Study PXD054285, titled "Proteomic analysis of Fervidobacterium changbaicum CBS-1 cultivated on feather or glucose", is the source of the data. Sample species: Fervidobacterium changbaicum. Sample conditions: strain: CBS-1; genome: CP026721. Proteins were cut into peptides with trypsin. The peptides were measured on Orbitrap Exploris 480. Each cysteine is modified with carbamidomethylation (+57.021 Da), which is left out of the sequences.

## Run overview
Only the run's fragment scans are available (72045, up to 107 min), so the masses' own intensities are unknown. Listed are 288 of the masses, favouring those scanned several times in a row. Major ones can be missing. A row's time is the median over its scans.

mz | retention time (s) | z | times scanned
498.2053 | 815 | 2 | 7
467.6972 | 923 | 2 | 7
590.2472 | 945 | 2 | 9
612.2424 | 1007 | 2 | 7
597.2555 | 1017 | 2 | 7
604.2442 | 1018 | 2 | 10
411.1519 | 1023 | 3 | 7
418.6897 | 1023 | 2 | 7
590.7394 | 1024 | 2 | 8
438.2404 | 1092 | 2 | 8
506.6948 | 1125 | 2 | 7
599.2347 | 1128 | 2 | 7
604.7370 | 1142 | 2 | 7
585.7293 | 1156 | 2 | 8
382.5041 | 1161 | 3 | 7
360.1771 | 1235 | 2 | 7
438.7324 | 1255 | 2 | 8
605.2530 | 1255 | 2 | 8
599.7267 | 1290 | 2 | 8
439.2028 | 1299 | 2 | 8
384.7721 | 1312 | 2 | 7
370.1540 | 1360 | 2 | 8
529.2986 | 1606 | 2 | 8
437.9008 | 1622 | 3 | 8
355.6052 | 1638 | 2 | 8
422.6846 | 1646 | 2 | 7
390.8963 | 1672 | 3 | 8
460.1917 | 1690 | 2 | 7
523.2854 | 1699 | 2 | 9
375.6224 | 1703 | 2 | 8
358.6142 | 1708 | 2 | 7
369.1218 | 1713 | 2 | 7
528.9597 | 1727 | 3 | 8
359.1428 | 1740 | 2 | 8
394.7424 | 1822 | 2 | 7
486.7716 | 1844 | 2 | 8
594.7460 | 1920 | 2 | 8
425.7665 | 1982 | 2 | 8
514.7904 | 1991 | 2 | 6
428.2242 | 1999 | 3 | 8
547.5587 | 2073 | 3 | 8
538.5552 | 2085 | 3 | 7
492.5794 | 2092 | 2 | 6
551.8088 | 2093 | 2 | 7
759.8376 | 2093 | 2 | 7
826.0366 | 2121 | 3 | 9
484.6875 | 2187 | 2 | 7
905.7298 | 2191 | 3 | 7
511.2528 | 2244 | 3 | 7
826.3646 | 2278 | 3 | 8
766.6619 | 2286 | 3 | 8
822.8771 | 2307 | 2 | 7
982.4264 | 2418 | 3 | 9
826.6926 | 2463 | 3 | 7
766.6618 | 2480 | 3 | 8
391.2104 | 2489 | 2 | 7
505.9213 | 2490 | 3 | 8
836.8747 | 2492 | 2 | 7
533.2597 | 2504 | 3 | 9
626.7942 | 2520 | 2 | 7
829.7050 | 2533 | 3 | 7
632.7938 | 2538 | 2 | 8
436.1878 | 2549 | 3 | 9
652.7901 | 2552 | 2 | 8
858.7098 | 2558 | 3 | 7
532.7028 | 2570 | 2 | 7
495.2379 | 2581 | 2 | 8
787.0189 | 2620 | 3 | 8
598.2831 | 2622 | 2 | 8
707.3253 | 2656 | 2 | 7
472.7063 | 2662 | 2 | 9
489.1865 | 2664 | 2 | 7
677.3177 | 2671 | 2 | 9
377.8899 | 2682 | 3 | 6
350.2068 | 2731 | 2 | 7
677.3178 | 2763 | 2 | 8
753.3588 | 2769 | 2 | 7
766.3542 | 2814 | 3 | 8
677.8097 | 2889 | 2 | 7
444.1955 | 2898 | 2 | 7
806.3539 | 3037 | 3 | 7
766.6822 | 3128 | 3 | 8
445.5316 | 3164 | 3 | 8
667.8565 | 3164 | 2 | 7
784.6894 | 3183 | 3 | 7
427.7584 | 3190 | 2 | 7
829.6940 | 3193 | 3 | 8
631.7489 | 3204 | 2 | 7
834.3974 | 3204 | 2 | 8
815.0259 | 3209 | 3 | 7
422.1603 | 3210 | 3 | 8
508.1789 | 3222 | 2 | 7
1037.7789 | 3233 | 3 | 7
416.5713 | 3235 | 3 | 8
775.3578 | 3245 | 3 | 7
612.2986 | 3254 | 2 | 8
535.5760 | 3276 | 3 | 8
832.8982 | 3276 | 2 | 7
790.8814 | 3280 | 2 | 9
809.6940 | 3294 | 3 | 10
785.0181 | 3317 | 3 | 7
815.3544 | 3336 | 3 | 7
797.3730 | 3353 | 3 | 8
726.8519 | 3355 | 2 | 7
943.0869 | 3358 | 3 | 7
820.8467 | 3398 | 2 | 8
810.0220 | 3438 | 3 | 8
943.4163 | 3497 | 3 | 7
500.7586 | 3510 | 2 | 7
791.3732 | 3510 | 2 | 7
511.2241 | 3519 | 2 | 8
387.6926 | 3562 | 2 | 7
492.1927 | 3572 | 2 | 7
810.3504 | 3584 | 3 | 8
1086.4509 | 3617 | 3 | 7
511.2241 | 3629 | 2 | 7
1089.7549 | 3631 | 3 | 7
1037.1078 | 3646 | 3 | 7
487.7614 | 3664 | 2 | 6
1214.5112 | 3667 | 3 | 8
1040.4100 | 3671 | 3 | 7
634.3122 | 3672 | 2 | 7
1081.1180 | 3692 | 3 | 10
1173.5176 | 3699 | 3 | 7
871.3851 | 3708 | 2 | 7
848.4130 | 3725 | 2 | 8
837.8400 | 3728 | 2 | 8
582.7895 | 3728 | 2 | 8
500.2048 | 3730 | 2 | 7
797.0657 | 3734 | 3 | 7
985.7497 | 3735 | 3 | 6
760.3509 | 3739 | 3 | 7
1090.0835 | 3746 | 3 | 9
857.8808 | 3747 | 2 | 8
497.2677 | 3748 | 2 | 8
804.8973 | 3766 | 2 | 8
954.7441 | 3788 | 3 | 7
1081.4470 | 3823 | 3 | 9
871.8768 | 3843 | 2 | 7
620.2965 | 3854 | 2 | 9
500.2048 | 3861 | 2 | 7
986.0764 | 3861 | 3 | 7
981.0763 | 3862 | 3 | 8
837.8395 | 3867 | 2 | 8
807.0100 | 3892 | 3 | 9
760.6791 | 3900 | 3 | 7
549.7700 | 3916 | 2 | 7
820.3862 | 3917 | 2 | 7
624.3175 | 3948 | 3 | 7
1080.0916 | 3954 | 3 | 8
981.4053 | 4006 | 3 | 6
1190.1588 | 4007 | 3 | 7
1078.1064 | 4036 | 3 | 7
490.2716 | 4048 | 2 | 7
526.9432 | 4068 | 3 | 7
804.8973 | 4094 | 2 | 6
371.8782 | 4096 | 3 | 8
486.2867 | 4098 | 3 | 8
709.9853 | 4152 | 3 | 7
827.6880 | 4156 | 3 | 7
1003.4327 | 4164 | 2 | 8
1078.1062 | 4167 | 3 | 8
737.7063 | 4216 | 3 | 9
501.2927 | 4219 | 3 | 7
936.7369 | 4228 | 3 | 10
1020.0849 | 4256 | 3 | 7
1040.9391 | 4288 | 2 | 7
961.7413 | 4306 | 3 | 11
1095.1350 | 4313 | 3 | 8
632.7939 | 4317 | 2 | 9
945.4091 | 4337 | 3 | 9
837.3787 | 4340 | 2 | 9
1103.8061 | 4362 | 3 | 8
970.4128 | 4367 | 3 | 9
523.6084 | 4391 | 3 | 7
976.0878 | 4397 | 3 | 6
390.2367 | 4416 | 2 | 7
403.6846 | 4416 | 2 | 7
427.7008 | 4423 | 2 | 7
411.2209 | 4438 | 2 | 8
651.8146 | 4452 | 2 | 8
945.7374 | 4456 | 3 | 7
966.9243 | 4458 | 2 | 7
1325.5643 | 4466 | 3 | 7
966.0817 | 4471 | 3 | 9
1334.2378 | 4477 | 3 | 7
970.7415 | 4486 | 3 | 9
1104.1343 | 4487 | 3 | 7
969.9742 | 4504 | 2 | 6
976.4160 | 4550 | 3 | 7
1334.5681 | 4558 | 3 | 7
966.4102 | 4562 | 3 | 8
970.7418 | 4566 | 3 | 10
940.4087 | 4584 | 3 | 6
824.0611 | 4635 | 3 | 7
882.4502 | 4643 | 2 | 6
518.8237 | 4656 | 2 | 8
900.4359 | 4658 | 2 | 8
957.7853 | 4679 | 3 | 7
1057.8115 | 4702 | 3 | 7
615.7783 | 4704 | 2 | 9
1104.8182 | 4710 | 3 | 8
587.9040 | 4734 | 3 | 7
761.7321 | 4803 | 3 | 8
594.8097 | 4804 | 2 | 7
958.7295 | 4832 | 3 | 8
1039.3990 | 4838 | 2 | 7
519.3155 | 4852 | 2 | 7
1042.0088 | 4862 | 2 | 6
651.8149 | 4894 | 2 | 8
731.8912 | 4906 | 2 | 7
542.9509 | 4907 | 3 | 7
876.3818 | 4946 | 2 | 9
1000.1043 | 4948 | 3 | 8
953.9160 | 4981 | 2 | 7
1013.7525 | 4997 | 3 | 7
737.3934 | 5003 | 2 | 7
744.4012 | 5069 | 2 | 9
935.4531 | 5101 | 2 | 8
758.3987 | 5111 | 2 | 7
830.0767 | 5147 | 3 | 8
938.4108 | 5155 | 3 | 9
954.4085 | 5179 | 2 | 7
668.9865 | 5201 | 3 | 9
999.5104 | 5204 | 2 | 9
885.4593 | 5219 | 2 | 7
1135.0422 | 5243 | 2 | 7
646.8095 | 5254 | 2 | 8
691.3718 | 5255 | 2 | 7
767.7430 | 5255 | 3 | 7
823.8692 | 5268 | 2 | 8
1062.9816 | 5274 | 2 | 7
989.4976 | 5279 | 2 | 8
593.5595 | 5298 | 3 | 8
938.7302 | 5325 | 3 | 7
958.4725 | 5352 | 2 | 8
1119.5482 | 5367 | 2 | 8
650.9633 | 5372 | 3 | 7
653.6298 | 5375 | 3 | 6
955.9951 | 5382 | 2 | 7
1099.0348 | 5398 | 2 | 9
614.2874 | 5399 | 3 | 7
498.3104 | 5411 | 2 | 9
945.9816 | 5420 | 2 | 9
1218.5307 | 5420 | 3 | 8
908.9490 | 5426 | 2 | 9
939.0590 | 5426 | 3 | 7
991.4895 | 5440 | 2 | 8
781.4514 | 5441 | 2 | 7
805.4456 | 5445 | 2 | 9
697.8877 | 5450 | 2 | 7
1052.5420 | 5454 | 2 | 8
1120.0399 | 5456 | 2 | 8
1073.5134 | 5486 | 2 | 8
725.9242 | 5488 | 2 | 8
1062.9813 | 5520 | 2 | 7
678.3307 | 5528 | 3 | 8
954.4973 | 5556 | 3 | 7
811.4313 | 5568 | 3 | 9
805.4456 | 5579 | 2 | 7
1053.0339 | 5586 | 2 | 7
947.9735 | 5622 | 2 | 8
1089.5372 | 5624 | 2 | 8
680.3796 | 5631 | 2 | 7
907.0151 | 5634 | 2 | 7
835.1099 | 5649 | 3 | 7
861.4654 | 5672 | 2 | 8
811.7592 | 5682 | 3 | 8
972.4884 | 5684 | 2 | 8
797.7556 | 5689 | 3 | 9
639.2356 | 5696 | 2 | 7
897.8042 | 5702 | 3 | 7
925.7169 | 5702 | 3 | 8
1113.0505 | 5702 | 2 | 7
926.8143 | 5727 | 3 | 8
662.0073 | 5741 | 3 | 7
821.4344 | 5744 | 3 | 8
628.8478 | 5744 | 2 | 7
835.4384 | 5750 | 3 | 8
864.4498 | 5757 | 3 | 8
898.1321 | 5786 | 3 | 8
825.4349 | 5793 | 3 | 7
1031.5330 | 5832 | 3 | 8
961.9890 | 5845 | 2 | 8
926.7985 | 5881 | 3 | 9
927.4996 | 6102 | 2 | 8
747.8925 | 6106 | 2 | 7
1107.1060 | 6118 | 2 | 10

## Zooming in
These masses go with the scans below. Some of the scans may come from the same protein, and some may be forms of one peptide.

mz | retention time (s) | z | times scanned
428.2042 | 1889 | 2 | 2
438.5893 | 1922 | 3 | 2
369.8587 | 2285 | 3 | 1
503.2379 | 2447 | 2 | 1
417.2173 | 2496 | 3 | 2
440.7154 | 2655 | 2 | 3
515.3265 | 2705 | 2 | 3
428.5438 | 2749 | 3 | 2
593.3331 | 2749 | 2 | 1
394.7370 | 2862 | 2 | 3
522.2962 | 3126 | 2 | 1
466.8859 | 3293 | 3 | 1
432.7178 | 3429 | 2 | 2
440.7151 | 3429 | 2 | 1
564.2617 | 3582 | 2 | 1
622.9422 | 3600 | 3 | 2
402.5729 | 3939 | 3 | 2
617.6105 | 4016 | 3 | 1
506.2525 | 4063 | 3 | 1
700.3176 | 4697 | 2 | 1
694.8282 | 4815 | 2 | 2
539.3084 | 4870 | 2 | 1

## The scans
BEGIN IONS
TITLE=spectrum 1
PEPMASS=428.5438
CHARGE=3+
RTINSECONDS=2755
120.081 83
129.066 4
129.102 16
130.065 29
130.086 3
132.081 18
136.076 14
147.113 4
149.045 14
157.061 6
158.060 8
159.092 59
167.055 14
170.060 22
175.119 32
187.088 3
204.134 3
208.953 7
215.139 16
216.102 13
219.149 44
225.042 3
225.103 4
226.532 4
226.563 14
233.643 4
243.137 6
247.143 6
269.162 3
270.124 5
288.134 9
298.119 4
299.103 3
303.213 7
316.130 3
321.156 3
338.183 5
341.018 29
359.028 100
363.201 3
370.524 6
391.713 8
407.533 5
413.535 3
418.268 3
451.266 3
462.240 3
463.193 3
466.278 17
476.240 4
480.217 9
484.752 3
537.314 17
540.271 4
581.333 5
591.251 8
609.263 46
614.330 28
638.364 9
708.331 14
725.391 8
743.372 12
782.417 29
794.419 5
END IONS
Interpreted peaks:
y1 +R	175.119
y2 +K	303.213
y3 +Y	466.278
y3(2+)	233.643
y4 +A	537.314
y4(2+)	269.162
y5 +T	638.364
y6 +S	725.391
y6(2+)	363.201
y7 +G	782.417
y7(2+)	391.713
y8(2+) +W	484.752
b2 +WE	316.130
y8-NH3(2+)	476.240
y9-H2O(2+)	540.271
b2-H2O	298.119
a2	288.134
immonium Y	136.076
immonium W	159.092
Top hit: WEWGSTAYKR 99%
Protein: Polyamine aminopropyltransferase (speE, A0ABX5QSI4)

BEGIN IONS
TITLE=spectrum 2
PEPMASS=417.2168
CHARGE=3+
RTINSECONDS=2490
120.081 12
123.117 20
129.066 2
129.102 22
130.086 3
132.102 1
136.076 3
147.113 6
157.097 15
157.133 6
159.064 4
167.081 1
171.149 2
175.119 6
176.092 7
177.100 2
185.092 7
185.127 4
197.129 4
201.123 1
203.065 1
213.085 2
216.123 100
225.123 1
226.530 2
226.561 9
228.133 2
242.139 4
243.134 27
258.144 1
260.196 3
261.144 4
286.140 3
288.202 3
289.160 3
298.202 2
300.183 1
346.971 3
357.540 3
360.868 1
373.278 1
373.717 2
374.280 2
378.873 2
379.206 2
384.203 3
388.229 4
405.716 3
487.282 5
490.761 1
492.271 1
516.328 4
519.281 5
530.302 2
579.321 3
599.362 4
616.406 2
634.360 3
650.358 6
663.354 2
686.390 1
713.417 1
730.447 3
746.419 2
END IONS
Interpreted peaks:
y1 +R	175.119
y2 +N	289.160
y3 +V	388.229
y4 +K	516.328
y5 +M[+15.9949]	663.354
y6(2+) +F	405.716
y8(2+) +GL	490.761
y9(2+) +G	519.281
y10(3+) +P	378.873
b2 +DP	213.085
y5-CH4SO	599.362
y6-CH4SO(2+)	373.717
y9-CH4SO(2+)	487.282
a2	185.092
immonium F	120.081
y10(3+) M+1	379.206
Top hit: DPGGLFM[+15.9949]KVNR 90%
Protein: Polyamine aminopropyltransferase (speE, A0ABX5QSI4)

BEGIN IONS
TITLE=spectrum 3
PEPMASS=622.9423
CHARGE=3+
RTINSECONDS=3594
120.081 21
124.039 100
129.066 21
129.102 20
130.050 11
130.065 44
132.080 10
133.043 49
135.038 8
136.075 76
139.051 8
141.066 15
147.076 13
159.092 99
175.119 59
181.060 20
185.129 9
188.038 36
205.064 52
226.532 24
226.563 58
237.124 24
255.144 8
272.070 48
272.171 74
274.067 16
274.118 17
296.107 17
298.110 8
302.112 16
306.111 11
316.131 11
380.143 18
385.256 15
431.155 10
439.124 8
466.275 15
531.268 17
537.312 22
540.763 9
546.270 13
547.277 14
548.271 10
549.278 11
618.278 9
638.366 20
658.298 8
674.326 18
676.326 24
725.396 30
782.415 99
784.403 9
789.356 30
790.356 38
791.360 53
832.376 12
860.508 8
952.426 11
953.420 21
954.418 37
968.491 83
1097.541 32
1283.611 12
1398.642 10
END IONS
Against scan 1, this peptide measures about 583.20 Da heavier. Shared peaks include that scan's y1, y3, y4, y5, y6 and y7.
Interpreted peaks:
y1 +R	175.119
y3 +YK	466.275
y4 +A	537.312
y5 +T	638.366
y6 +S	725.396
y7 +G	782.415
y8 +W	968.491
y9 +E	1097.541
y9(2+)	549.278
y10 +W	1283.611
y11 +D	1398.642
b2 +GM[+15.9949]	205.064
b3 +T	306.111
y9-NH3(2+)	540.763
b2-CH4SO	141.066
internal TYD	380.143
internal DWE	431.155
immonium Y	136.075
immonium W	159.092
Top hit: GM[+15.9949]TYDWEWGSTAYKR 99%
Protein: Polyamine aminopropyltransferase (speE, A0ABX5QSI4)

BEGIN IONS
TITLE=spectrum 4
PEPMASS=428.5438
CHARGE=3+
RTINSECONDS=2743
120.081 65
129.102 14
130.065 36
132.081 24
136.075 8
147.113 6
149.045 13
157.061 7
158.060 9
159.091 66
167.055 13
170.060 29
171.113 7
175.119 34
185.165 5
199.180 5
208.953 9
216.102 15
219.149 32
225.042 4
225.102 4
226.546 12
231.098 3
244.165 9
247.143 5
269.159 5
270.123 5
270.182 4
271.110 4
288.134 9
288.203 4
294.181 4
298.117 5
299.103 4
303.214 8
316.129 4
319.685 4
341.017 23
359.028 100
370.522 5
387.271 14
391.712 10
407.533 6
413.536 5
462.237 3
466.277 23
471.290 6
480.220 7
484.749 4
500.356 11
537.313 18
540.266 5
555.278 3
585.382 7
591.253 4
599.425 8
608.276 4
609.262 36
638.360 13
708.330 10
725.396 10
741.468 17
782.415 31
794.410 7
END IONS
Same precursor as scan 1 and at about the same time. The peaks in common include scan 1's y3, y4, y4(2+), y5, y6, y7, y7(2+) and y8(2+).
Interpreted peaks:
y1 +R	175.119
y2 +K	303.214
y3 +Y	466.277
y4 +A	537.313
y4(2+)	269.159
y5 +T	638.360
y5(2+)	319.685
y6 +S	725.396
y7 +G	782.415
y7(2+)	391.712
y8(2+) +W	484.749
b2 +WE	316.129
y9-H2O(2+)	540.266
b2-H2O	298.117
a2	288.134
immonium Y	136.075
immonium W	159.091
Top hit: WEWGSTAYKR 99%
Protein: Polyamine aminopropyltransferase (speE, A0ABX5QSI4)

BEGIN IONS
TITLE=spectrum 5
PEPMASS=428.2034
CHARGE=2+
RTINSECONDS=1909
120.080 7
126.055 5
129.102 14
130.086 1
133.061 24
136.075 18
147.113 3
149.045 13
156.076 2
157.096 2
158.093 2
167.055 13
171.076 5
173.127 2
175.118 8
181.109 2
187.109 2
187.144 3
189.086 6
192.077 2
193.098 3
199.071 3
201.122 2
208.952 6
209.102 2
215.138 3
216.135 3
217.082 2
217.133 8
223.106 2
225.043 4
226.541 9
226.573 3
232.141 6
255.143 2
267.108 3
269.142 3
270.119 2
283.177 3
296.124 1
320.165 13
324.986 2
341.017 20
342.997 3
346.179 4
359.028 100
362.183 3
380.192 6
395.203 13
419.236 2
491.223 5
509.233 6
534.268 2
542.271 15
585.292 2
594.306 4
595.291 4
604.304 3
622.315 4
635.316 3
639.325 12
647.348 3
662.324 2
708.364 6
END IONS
Interpreted peaks:
y1 +R	175.118
y2 +G	232.141
y3 +Y	395.203
y4 +F	542.271
y5 +P	639.325
y5(2+)	320.165
b2 +ES	217.082
y1-NH3	158.093
b2-H2O	199.071
b3-H2O	296.124
a2	189.086
immonium F	120.080
immonium Y	136.075
Top hit: ESPFYGR 98%
Protein: Polyamine aminopropyltransferase (speE, A0ABX5QSI4)

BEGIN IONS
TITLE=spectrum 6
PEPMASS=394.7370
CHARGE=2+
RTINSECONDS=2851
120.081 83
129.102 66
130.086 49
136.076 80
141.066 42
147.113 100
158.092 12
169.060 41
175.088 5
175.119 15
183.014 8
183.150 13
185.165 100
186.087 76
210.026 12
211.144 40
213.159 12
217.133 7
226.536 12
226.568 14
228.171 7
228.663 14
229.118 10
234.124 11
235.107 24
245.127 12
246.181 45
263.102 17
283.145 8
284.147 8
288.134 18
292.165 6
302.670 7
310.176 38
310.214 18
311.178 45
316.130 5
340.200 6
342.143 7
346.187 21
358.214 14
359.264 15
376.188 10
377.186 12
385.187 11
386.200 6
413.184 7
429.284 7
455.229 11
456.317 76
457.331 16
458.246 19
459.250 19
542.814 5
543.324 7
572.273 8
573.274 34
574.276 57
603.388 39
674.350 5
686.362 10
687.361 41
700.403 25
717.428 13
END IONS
Interpreted peaks:
y1 +K	147.113
y2 +V	246.181
y3 +L	359.264
y4 +P	456.317
y4(2+)	228.663
y5 +F	603.388
y6 +N	717.428
b2 +AN	186.087
y1-H2O	129.102
y1-NH3	130.086
y2-H2O	228.171
y6-NH3	700.403
b2-NH3	169.060
b3-NH3	316.130
b4-NH3	413.184
a2	158.092
internal PLV	310.214
internal FPL	358.214
immonium F	120.081
Top hit: ANFPLVK 99%
Protein: Polyamine aminopropyltransferase (speE, A0ABX5QSI4)

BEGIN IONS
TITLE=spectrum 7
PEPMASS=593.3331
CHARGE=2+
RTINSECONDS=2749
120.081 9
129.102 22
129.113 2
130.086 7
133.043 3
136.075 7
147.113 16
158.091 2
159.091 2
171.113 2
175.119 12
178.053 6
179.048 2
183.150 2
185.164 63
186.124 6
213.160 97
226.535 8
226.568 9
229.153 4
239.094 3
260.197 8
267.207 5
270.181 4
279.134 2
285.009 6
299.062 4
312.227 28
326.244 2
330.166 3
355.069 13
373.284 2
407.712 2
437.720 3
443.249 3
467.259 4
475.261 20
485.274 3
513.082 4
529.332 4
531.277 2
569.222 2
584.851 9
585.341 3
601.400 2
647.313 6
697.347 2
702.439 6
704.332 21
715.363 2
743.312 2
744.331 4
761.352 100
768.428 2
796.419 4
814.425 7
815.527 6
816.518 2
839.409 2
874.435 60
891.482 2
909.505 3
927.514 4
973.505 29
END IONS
Interpreted peaks:
y1 +R	175.119
y5	475.261
y7 +GD	647.313
y8 +G	704.332
y9 +G	761.352
y10 +I	874.435
y10(2+)	437.720
y11 +V	973.505
b2 +VL	213.160
b3 +V	312.227
b9	768.428
y1-NH3	158.091
y9-NH3	744.331
a2	185.164
internal IG	171.113
internal VIG	270.181
internal LVI	326.244
immonium R	129.113
Top hit: VLVIGGGDGGSVR 99%
Protein: Polyamine aminopropyltransferase (speE, A0ABX5QSI4)

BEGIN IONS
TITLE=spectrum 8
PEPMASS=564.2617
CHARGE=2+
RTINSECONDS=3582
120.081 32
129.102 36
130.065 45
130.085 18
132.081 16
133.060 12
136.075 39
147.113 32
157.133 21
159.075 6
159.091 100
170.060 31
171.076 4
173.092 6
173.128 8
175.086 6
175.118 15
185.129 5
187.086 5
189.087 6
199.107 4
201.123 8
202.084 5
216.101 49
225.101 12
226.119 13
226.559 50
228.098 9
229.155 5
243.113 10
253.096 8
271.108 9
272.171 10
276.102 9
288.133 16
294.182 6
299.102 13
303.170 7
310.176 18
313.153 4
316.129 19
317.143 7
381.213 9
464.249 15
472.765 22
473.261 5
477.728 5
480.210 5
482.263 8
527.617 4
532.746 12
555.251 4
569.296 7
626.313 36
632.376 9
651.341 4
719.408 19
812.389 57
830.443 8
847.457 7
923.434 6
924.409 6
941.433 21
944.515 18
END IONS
Relative to scan 1, this peptide measures about 156.10 Da lighter. Recurring here: that scan's b2. Moved by the same mass: that scan's y2 to 147.113 (y1 here), y3 to 310.176 (y2 here), y4 to 381.213 (y3 here), y5 to 482.263 (y4 here), y6 to 569.296 (y5 here).
Interpreted peaks:
y1 +K	147.113
y2 +Y	310.176
y3 +A	381.213
y4 +T	482.263
y5 +S	569.296
y6 +G	626.313
y7 +W	812.389
y8 +E	941.433
b2 +WE	316.129
y1-H2O	129.102
y1-NH3	130.085
y4-H2O	464.249
y8-H2O	923.434
y8-NH3	924.409
a2	288.133
prec-H2O(2+)	555.251
internal ST-H2O	171.076
internal TA	173.092
internal ST	189.087
internal GSTA	317.143
immonium Y	136.075
immonium W	159.091
Top hit: WEWGSTAYK 99%
Protein: Polyamine aminopropyltransferase (speE, A0ABX5QSI4)

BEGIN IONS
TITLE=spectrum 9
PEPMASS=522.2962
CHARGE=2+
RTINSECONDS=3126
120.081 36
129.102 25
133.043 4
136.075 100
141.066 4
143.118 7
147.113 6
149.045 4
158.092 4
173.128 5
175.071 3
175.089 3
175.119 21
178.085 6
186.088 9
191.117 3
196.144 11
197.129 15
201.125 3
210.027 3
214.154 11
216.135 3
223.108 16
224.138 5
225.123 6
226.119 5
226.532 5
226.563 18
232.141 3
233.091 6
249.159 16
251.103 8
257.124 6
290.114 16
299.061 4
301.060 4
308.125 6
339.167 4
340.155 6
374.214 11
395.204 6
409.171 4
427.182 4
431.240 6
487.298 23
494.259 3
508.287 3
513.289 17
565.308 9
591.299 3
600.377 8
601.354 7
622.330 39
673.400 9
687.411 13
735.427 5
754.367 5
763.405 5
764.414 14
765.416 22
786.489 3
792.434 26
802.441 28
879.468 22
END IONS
Interpreted peaks: no ion series assigned
Top hit: no reliable match

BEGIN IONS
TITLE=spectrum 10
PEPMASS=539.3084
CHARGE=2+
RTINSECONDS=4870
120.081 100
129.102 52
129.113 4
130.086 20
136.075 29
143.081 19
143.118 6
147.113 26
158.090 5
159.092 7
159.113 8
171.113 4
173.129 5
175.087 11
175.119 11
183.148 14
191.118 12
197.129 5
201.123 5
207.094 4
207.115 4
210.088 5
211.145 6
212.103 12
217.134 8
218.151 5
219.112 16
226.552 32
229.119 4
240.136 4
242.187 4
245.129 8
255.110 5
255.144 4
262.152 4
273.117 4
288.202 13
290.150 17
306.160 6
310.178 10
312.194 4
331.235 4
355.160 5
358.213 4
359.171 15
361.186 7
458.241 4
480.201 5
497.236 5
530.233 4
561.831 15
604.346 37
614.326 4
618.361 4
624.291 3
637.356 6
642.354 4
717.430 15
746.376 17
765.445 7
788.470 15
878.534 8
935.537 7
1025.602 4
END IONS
Interpreted peaks:
y1 +K	147.113
y5	604.346
y6 +L	717.430
y7 +A	788.470
y8 +F	935.537
b2 +AA	143.081
b3 +F	290.150
b4 +A	361.186
y1-H2O	129.102
y1-NH3	130.086
a3	262.152
internal PNF	359.171
internal PNFV	458.241
immonium F	120.081
Top hit: AAFALPNFVK 99%
Protein: Polyamine aminopropyltransferase (speE, A0ABX5QSI4)

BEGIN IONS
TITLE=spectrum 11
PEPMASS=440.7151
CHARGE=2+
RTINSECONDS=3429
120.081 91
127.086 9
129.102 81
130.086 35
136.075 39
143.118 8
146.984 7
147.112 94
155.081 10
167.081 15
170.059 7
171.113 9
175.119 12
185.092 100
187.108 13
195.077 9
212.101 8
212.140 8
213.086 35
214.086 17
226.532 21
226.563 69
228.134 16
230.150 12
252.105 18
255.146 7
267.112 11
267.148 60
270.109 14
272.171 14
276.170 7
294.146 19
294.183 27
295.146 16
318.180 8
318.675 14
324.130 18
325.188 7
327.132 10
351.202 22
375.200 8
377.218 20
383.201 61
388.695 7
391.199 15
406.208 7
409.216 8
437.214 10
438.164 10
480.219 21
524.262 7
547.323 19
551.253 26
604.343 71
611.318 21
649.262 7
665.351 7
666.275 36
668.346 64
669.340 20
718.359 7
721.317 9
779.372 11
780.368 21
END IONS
Relative to scan 2, this peptide measures about 369.21 Da lighter. The peaks in common include scan 2's b2. Moved by the same mass: that scan's y4 to 147.112 (y1 here), y5 to 294.146 (y2 here).
Interpreted peaks:
y1 +K	147.112
y2 +M[+15.9949]	294.146
y5 +GLF	611.318
y6 +G	668.346
y7(2+) +P	383.201
b2 +DP	213.086
b3 +G	270.109
b4 +G	327.132
y1-H2O	129.102
y1-NH3	130.086
y2-CH4SO	230.150
y3-CH4SO	377.218
y5-CH4SO	547.323
y6-CH4SO	604.343
y7-CH4SO(2+)	351.202
b2-H2O	195.077
a2	185.092
internal PGG	212.101
internal GGL	228.134
internal GLF	318.180
internal PGGL	325.188
internal GGLF	375.200
immonium F	120.081
Top hit: DPGGLFM[+15.9949]K 99%
Protein: Polyamine aminopropyltransferase (speE, A0ABX5QSI4)

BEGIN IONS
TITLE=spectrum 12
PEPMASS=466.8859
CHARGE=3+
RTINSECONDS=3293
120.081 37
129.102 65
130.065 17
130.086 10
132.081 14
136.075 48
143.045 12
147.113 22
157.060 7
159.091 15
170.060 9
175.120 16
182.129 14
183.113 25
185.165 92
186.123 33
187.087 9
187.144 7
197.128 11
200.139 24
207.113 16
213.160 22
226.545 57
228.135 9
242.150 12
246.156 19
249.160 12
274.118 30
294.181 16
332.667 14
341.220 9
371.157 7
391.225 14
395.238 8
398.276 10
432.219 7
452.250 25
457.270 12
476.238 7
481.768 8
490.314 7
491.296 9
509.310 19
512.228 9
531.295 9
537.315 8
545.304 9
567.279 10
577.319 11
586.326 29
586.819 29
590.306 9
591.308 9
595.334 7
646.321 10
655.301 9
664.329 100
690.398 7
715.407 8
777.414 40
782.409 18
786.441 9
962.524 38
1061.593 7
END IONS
Interpreted peaks:
y1 +R	175.120
y4 +AYK	537.315
y7 +GST	782.409
y8-NH3(2+)	476.238
a2	274.118
immonium Y	136.075
immonium W	159.091
Top hit: DWEWGSTAYKR 30%
Protein: Polyamine aminopropyltransferase (speE, A0ABX5QSI4), if the peptide is right

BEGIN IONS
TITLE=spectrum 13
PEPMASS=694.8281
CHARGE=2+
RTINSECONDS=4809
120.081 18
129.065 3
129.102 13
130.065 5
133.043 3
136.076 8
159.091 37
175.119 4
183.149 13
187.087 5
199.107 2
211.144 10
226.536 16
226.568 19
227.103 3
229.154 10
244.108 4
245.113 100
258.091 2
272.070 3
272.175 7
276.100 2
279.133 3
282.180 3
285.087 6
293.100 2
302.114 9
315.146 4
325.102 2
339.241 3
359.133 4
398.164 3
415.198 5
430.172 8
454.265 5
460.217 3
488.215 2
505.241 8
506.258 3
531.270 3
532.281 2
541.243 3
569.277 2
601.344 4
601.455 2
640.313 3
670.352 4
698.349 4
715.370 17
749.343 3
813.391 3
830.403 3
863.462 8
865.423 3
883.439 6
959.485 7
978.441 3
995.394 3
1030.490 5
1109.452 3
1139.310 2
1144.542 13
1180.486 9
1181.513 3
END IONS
Interpreted peaks:
y2 +PE	245.113
y6	749.343
y8 +PI	959.485
b2 +AG	129.065
b3 +W	315.146
b4 +D	430.172
b6 +PI	640.313
b8 +KD	883.439
b9 +F	1030.490
b10 +N	1144.542
y2-H2O	227.103
y4-H2O	488.215
b8-H2O	865.423
internal PI-CO	183.149
internal PI	211.144
internal GW	244.108
internal WD	302.114
internal PIK	339.241
internal GWD	359.133
internal DPIK	454.265
internal KDFN	505.241
immonium F	120.081
immonium W	159.091
Top hit: AGWDPIKDFNPE 99%
Protein: Polyamine aminopropyltransferase (speE, A0ABX5QSI4)

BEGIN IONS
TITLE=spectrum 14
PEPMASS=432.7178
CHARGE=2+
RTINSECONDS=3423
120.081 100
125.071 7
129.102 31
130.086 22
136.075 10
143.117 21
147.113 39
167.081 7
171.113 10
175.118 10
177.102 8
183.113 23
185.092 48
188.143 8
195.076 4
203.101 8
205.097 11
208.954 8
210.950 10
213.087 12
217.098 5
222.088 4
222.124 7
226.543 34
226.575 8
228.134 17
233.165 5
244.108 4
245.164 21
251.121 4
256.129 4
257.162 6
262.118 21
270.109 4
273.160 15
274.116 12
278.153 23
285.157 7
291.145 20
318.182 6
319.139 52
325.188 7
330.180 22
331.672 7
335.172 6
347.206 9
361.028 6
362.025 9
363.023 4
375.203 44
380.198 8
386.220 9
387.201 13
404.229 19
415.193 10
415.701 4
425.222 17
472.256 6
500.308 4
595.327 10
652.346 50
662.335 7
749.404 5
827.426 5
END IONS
Relative to scan 11, this peptide measures about 15.99 Da lighter. The peaks in common include that scan's b2, b3 and y1. Shifted by that mass, divided by the ion's charge: scan 11's y2 to 278.153, y5 to 595.327, y6 to 652.346, y7(2+) to 375.203.
Interpreted peaks:
y1 +K	147.113
y2 +M	278.153
y3 +F	425.222
y5 +GL	595.327
y6 +G	652.346
y7 +P	749.404
y7(2+)	375.203
b2 +DP	213.087
b3 +G	270.109
y1-H2O	129.102
y1-NH3	130.086
b2-H2O	195.076
a2	185.092
internal GGL	228.134
internal GLF	318.182
internal PGGL	325.188
internal PGGLF	472.256
immonium F	120.081
Top hit: DPGGLFMK 99%
Protein: Polyamine aminopropyltransferase (speE, A0ABX5QSI4)

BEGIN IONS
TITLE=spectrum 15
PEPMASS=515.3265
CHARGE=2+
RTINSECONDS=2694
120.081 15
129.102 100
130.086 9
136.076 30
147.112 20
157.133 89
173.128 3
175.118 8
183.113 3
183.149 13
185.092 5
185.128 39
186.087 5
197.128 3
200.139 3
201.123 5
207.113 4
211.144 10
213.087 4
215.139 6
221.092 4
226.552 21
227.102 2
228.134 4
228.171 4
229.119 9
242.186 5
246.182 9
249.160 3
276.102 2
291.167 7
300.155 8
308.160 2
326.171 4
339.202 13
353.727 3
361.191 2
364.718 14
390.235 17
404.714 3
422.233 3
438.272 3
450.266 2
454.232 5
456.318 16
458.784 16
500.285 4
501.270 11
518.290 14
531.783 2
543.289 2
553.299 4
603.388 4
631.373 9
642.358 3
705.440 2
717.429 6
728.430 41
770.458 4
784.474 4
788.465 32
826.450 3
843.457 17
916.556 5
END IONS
Against scan 6, this peptide measures about 241.18 Da heavier. Recurring here: that scan's y1, y2, y4, y5 and y6.
Interpreted peaks:
y1 +K	147.112
y2 +V	246.182
y4 +PL	456.318
y5 +F	603.388
y6 +N	717.429
y7 +A	788.465
y8 +K	916.556
y8(2+)	458.784
b2 +IK	242.186
b7	784.474
y1-H2O	129.102
y1-NH3	130.086
y2-H2O	228.171
y8-NH3(2+)	450.266
immonium F	120.081
Top hit: IKANFPLVK 99%
Protein: Polyamine aminopropyltransferase (speE, A0ABX5QSI4)

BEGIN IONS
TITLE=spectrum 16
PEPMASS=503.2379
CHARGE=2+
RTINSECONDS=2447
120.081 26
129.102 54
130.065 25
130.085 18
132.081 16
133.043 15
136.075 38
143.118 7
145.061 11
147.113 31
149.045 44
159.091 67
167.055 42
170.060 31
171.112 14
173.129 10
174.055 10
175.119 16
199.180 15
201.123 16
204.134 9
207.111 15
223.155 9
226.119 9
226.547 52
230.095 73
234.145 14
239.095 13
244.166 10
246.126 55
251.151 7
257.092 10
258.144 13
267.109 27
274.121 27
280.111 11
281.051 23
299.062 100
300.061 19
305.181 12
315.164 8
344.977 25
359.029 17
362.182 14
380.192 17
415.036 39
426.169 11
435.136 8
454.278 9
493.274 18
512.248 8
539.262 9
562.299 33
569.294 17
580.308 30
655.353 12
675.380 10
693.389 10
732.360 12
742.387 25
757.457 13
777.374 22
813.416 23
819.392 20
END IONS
Interpreted peaks:
y1 +K	147.113
y2 +S	234.145
y3 +A	305.181
y5 +TY	569.294
y6 +Y	732.360
y7 +S	819.392
b2 +WS	274.121
y1-H2O	129.102
y1-NH3	130.085
a2	246.126
immonium Y	136.075
immonium W	159.091
Top hit: WSYTYASK 90%
Protein: Polyamine aminopropyltransferase (speE, A0ABX5QSI4)

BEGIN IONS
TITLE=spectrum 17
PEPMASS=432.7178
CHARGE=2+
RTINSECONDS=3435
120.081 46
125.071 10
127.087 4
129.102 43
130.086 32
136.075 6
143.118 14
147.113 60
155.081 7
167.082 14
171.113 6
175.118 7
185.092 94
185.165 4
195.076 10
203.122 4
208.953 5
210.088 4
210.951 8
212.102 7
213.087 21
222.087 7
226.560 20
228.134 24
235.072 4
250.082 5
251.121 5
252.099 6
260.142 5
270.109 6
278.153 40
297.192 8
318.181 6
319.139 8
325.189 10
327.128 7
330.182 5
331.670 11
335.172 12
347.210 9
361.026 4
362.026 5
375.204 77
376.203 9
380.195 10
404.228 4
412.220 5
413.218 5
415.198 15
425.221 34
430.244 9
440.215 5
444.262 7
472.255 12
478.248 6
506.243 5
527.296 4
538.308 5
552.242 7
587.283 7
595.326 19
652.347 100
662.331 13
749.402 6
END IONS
Same precursor as scan 14 and at about the same time. Shared peaks include that scan's b3, y1, y2, y3, y5, y6, y7 and y7(2+).
Interpreted peaks:
y1 +K	147.113
y2 +M	278.153
y3 +F	425.221
y4 +L	538.308
y5 +G	595.326
y6 +G	652.347
y7 +P	749.402
y7(2+)	375.204
b2 +DP	213.087
b3 +G	270.109
b4 +G	327.128
b5 +L	440.215
b6 +F	587.283
y1-H2O	129.102
y1-NH3	130.086
y2-H2O	260.142
b2-H2O	195.076
b3-H2O	252.099
a2	185.092
a5	412.220
internal PG-CO	127.087
internal GL-CO	143.118
internal PG	155.081
internal GL	171.113
internal PGG	212.102
internal GGL	228.134
internal GLF	318.181
internal PGGL	325.189
internal PGGLF	472.255
immonium F	120.081
Top hit: DPGGLFMK 99%
Protein: Polyamine aminopropyltransferase (speE, A0ABX5QSI4)

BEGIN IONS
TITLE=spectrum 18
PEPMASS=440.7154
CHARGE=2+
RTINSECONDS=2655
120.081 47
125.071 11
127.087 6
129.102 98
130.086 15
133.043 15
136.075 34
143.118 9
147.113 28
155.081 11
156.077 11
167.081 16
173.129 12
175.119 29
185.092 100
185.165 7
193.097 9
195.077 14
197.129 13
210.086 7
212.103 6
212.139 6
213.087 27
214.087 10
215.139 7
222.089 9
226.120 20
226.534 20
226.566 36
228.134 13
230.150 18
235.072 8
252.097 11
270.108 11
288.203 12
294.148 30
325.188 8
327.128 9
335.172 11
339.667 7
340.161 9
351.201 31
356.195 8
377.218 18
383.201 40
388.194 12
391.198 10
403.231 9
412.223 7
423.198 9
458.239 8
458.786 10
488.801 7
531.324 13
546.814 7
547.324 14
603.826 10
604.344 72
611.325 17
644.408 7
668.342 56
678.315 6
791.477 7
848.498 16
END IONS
Same precursor as scan 11, but 13 min earlier. Shared peaks include scan 11's b2, b3, b4, y1, y2, y5, y6 and y7(2+).
Interpreted peaks:
y1 +K	147.113
y2 +M[+15.9949]	294.148
y5 +GLF	611.325
y6 +G	668.342
y7(2+) +P	383.201
b2 +DP	213.087
b3 +G	270.108
b4 +G	327.128
y1-H2O	129.102
y1-NH3	130.086
y2-CH4SO	230.150
y3-CH4SO	377.218
y5-CH4SO	547.324
y6-CH4SO	604.344
y7-CH4SO(2+)	351.201
b2-H2O	195.077
b3-H2O	252.097
a2	185.092
internal PGG	212.103
internal GGL	228.134
internal PGGL	325.188
immonium F	120.081
Top hit: DPGGLFM[+15.9949]K 99%
Protein: Polyamine aminopropyltransferase (speE, A0ABX5QSI4)

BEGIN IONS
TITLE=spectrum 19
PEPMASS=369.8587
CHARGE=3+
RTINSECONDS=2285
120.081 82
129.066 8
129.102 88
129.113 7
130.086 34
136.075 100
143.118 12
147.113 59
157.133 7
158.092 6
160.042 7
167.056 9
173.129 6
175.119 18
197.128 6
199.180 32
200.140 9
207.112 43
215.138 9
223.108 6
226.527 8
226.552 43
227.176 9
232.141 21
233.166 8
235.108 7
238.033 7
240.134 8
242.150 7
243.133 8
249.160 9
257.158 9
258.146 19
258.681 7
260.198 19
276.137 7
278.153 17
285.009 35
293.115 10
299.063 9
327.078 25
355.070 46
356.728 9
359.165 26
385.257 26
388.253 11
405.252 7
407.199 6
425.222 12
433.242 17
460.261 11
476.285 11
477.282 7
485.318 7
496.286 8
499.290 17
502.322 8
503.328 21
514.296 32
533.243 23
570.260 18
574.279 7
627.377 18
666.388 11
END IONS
Relative to scan 14, this peptide measures about 243.13 Da heavier. Shared peaks include that scan's y1, y2 and y3.
Interpreted peaks:
y1 +K	147.113
y2 +M	278.153
y3 +F	425.222
b3 +SRD	359.165
b6 +PGG	570.260
y1-H2O	129.102
y1-NH3	130.086
b8-NH3(2+)	407.199
immonium F	120.081
immonium R	129.113
Top hit: SRDPGGLFMK 99%
Protein: Polyamine aminopropyltransferase (speE, A0ABX5QSI4)

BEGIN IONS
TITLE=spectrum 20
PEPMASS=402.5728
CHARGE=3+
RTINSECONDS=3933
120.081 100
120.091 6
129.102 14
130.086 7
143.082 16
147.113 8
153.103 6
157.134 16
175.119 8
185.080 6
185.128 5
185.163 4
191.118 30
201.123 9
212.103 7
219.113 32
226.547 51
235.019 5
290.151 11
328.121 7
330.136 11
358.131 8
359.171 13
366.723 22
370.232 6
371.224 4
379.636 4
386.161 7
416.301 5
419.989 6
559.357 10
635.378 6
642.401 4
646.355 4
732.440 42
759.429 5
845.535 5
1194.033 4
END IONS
Compared with scan 10, the neutral mass is about 128.09 Da heavier. Shared peaks include that scan's b2, b3 and y1. Shifted by that mass: scan 10's y5 to 732.440 (y6 here), y6 to 845.535 (y7 here).
Interpreted peaks:
y1 +K	147.113
y5	635.378
y6 +P	732.440
y6(2+)	366.723
y7 +L	845.535
b2 +AA	143.082
b3 +F	290.151
y1-H2O	129.102
y1-NH3	130.086
internal AL-CO	157.134
internal AL	185.128
internal AF-CO	191.118
internal PN	212.103
internal AF	219.113
internal PNF	359.171
immonium F	120.081
Top hit: AAFALPNFVKK 99%
Protein: Polyamine aminopropyltransferase (speE, A0ABX5QSI4)

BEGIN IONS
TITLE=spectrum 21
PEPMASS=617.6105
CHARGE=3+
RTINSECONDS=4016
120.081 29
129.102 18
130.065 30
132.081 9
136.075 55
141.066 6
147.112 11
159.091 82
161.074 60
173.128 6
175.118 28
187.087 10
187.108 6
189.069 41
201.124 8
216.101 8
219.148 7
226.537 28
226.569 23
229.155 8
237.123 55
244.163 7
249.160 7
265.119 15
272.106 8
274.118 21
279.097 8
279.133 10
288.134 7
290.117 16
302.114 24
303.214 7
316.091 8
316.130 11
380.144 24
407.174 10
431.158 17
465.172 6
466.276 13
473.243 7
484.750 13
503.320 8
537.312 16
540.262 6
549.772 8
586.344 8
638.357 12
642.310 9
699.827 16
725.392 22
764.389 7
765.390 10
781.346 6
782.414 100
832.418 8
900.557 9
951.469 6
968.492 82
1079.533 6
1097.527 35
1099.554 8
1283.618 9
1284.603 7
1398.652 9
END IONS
Against scan 3, the neutral mass is about 16.00 Da lighter. Shared peaks include that scan's y4, y5, y6, y7, y8, y9, y10 and y11. Moved by the same mass: that scan's b2 to 189.069, b3 to 290.117.
Interpreted peaks:
y1 +R	175.118
y2 +K	303.214
y3 +Y	466.276
y4 +A	537.312
y5 +T	638.357
y6 +S	725.392
y7 +G	782.414
y8 +W	968.492
y8(2+)	484.750
y9 +E	1097.527
y10 +W	1283.618
y10(2+)	642.310
y11 +D	1398.652
y11(2+)	699.827
b2 +GM	189.069
b3 +T	290.117
y7-NH3	765.390
y8-NH3	951.469
y9-H2O	1079.533
y9-H2O(2+)	540.262
b3-H2O	272.106
a2	161.074
internal TY-CO	237.123
internal TY	265.119
internal DW-CO	274.118
internal YD	279.097
internal WE-CO	288.134
internal DW	302.114
internal WE	316.130
internal TYD	380.144
internal DWE	431.158
internal YDW	465.172
immonium Y	136.075
immonium W	159.091
Top hit: GMTYDWEWGSTAYKR 99%
Protein: Polyamine aminopropyltransferase (speE, A0ABX5QSI4)

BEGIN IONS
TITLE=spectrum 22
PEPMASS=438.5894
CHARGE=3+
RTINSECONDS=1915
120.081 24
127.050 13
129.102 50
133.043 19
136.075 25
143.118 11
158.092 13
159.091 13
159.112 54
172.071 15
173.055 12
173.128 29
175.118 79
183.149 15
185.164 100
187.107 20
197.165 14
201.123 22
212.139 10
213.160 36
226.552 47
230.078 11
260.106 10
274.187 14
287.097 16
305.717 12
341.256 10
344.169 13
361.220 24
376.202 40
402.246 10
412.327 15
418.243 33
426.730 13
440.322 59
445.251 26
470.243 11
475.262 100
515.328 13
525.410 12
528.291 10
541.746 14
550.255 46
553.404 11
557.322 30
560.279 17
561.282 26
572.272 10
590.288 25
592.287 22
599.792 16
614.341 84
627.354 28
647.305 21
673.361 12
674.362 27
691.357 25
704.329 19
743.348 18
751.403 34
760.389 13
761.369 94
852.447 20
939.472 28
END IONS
Relative to scan 7, the neutral mass is about 128.09 Da heavier. The peaks in common include scan 7's y1, y5, y7 and y8. Moved by the same mass: that scan's b2 to 341.256 (b3 here), b3 to 440.322 (b4 here).
Interpreted peaks:
y1 +R	175.118
y2 +V	274.187
y3 +S	361.220
y4 +G	418.243
y5 +G	475.262
y6 +D	590.288
y7 +G	647.305
y8 +G	704.329
b3 +KVL	341.256
b4 +V	440.322
b5 +I	553.404
b6(2+) +G	305.717
y1-NH3	158.092
y6-H2O	572.272
y9-H2O	743.348
a4	412.327
a5	525.410
internal GGG	172.071
internal GGD	230.078
internal GGGD	287.097
Top hit: KVLVIGGGDGGSVR 99%
Protein: Polyamine aminopropyltransferase (speE, A0ABX5QSI4)

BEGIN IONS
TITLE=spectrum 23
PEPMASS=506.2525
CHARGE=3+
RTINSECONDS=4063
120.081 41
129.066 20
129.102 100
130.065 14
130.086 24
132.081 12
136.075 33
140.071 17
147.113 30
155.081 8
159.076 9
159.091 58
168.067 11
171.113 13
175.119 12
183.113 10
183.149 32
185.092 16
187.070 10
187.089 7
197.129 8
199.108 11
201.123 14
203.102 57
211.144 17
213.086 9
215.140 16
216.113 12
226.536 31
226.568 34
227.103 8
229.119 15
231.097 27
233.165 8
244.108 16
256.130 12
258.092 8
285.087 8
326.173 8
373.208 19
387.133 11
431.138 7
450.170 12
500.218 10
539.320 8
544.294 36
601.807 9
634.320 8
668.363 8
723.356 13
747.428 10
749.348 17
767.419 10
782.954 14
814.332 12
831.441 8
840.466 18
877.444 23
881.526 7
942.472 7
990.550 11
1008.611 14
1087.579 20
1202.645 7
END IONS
Compared with scan 13, this peptide measures about 128.09 Da heavier. The peaks in common include that scan's b2. Moved by the same mass: that scan's y2 to 373.208 (y3 here), y6 to 877.444 (y7 here), y8 to 1087.579 (y9 here).
Interpreted peaks:
y1 +K	147.113
y3 +PE	373.208
y5 +FN	634.320
y6 +D	749.348
y7 +K	877.444
y9 +PI	1087.579
y9(2+)	544.294
y10(2+) +D	601.807
y12(2+) +GW	723.356
b2 +AG	129.066
y1-H2O	129.102
y1-NH3	130.086
internal DPI	326.173
immonium F	120.081
immonium W	159.091
Top hit: AGWDPIKDFNPEK 99%
Protein: Polyamine aminopropyltransferase (speE, A0ABX5QSI4)

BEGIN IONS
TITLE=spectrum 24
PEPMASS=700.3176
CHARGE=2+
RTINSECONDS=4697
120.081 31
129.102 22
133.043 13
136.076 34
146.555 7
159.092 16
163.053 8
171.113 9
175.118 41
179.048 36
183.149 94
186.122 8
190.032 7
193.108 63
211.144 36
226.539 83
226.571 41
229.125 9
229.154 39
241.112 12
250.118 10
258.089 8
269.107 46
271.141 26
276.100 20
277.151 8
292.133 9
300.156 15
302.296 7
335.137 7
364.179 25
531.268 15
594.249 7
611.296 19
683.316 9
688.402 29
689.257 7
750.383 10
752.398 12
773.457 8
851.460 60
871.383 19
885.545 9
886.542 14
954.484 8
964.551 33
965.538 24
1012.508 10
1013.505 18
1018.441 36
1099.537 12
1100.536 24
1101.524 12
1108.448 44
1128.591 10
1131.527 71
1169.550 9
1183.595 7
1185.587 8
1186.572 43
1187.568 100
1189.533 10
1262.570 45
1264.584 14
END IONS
Interpreted peaks:
y1 +R	175.118
y4 +WYS	611.296
y6 +ME	871.383
y7 +F	1018.441
y8 +L	1131.527
y9 +M	1262.570
b2 +HM	269.107
b3-H2O	364.179
a2	241.112
immonium F	120.081
immonium Y	136.076
immonium W	159.092
Top hit: HMLFMEWYSR 99%
Protein: Polyamine aminopropyltransferase (speE, A0ABX5QSI4)

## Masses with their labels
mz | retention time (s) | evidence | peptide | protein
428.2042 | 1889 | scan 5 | ESPFYGR | speE
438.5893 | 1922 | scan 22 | KVLVIGGGDGGSVR | speE
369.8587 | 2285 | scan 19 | SRDPGGLFMK | speE
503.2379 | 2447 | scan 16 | WSYTYASK | speE
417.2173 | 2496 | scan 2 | DPGGLFM[+15.9949]KVNR | speE
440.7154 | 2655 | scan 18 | DPGGLFM[+15.9949]K | speE
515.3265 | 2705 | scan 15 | IKANFPLVK | speE
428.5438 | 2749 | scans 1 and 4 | WEWGSTAYKR | speE
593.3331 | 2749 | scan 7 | VLVIGGGDGGSVR | speE
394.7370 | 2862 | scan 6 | ANFPLVK | speE
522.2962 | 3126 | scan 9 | unknown | -
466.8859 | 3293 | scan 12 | DWEWGSTAYKR (only a guess) | speE, if the peptide is right
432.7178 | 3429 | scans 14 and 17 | DPGGLFMK | speE
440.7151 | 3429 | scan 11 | DPGGLFM[+15.9949]K | speE
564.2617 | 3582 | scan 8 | WEWGSTAYK | speE
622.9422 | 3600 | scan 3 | GM[+15.9949]TYDWEWGSTAYKR | speE
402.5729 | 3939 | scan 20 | AAFALPNFVKK | speE
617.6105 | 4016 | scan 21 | GMTYDWEWGSTAYKR | speE
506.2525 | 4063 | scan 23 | AGWDPIKDFNPEK | speE
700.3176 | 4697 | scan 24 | HMLFMEWYSR | speE
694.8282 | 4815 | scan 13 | AGWDPIKDFNPE | speE
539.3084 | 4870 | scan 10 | AAFALPNFVK | speE

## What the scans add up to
- Scans 1, 2, 3, 4, 5, 6, 7, 8, 10, 11, 13, 14, 15, 16, 17, 18, 19, 20, 21, 22, 23 and 24: 17 peptides of Polyamine aminopropyltransferase (speE, A0ABX5QSI4). These scans cover residues 11-31, 47-53, 88-101, 202-225, 239-259 and 277-287 of its 291 residues. Scan 12 may belong here too.